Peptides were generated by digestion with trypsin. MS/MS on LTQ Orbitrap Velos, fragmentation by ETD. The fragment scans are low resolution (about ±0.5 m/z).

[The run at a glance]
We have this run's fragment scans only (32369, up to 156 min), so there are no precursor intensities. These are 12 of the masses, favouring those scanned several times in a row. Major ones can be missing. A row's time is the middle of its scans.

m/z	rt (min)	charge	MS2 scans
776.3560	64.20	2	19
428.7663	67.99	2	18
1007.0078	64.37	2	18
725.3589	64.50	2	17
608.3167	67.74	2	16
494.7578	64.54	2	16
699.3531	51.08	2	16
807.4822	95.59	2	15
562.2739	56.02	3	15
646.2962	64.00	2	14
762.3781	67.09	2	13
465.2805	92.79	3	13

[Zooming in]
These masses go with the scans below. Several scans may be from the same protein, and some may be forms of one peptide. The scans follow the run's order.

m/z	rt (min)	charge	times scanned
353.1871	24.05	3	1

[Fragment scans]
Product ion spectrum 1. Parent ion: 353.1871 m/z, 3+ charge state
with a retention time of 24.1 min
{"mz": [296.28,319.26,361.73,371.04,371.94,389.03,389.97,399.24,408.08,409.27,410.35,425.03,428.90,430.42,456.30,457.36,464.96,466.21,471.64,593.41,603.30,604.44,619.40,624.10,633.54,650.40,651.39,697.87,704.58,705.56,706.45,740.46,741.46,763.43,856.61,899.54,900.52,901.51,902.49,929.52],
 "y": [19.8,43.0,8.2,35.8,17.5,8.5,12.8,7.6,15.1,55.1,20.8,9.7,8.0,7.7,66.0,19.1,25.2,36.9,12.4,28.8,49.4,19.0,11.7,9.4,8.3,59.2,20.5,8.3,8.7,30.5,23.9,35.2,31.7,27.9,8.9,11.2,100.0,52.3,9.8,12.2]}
Fragment ions: [(296.28, "z2 +HR"), (409.27, "z3 +L"), (466.21, "z4 +G"), (603.30, "z5 +H"), (740.46, "z6 +H"), (371.04, "z6++"), (399.24, "z7++ +G"), (464.96, "z8++ +M"), (319.26, "c3 +LMG"), (456.30, "c4 +H"), (593.41, "c5 +H"), (650.40, "c6 +G"), (763.43, "c7 +L"), (900.52, "c8 +H")]
Interpretation: LMGHHGLHR 99%

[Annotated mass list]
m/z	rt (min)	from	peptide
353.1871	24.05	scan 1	LMGHHGLHR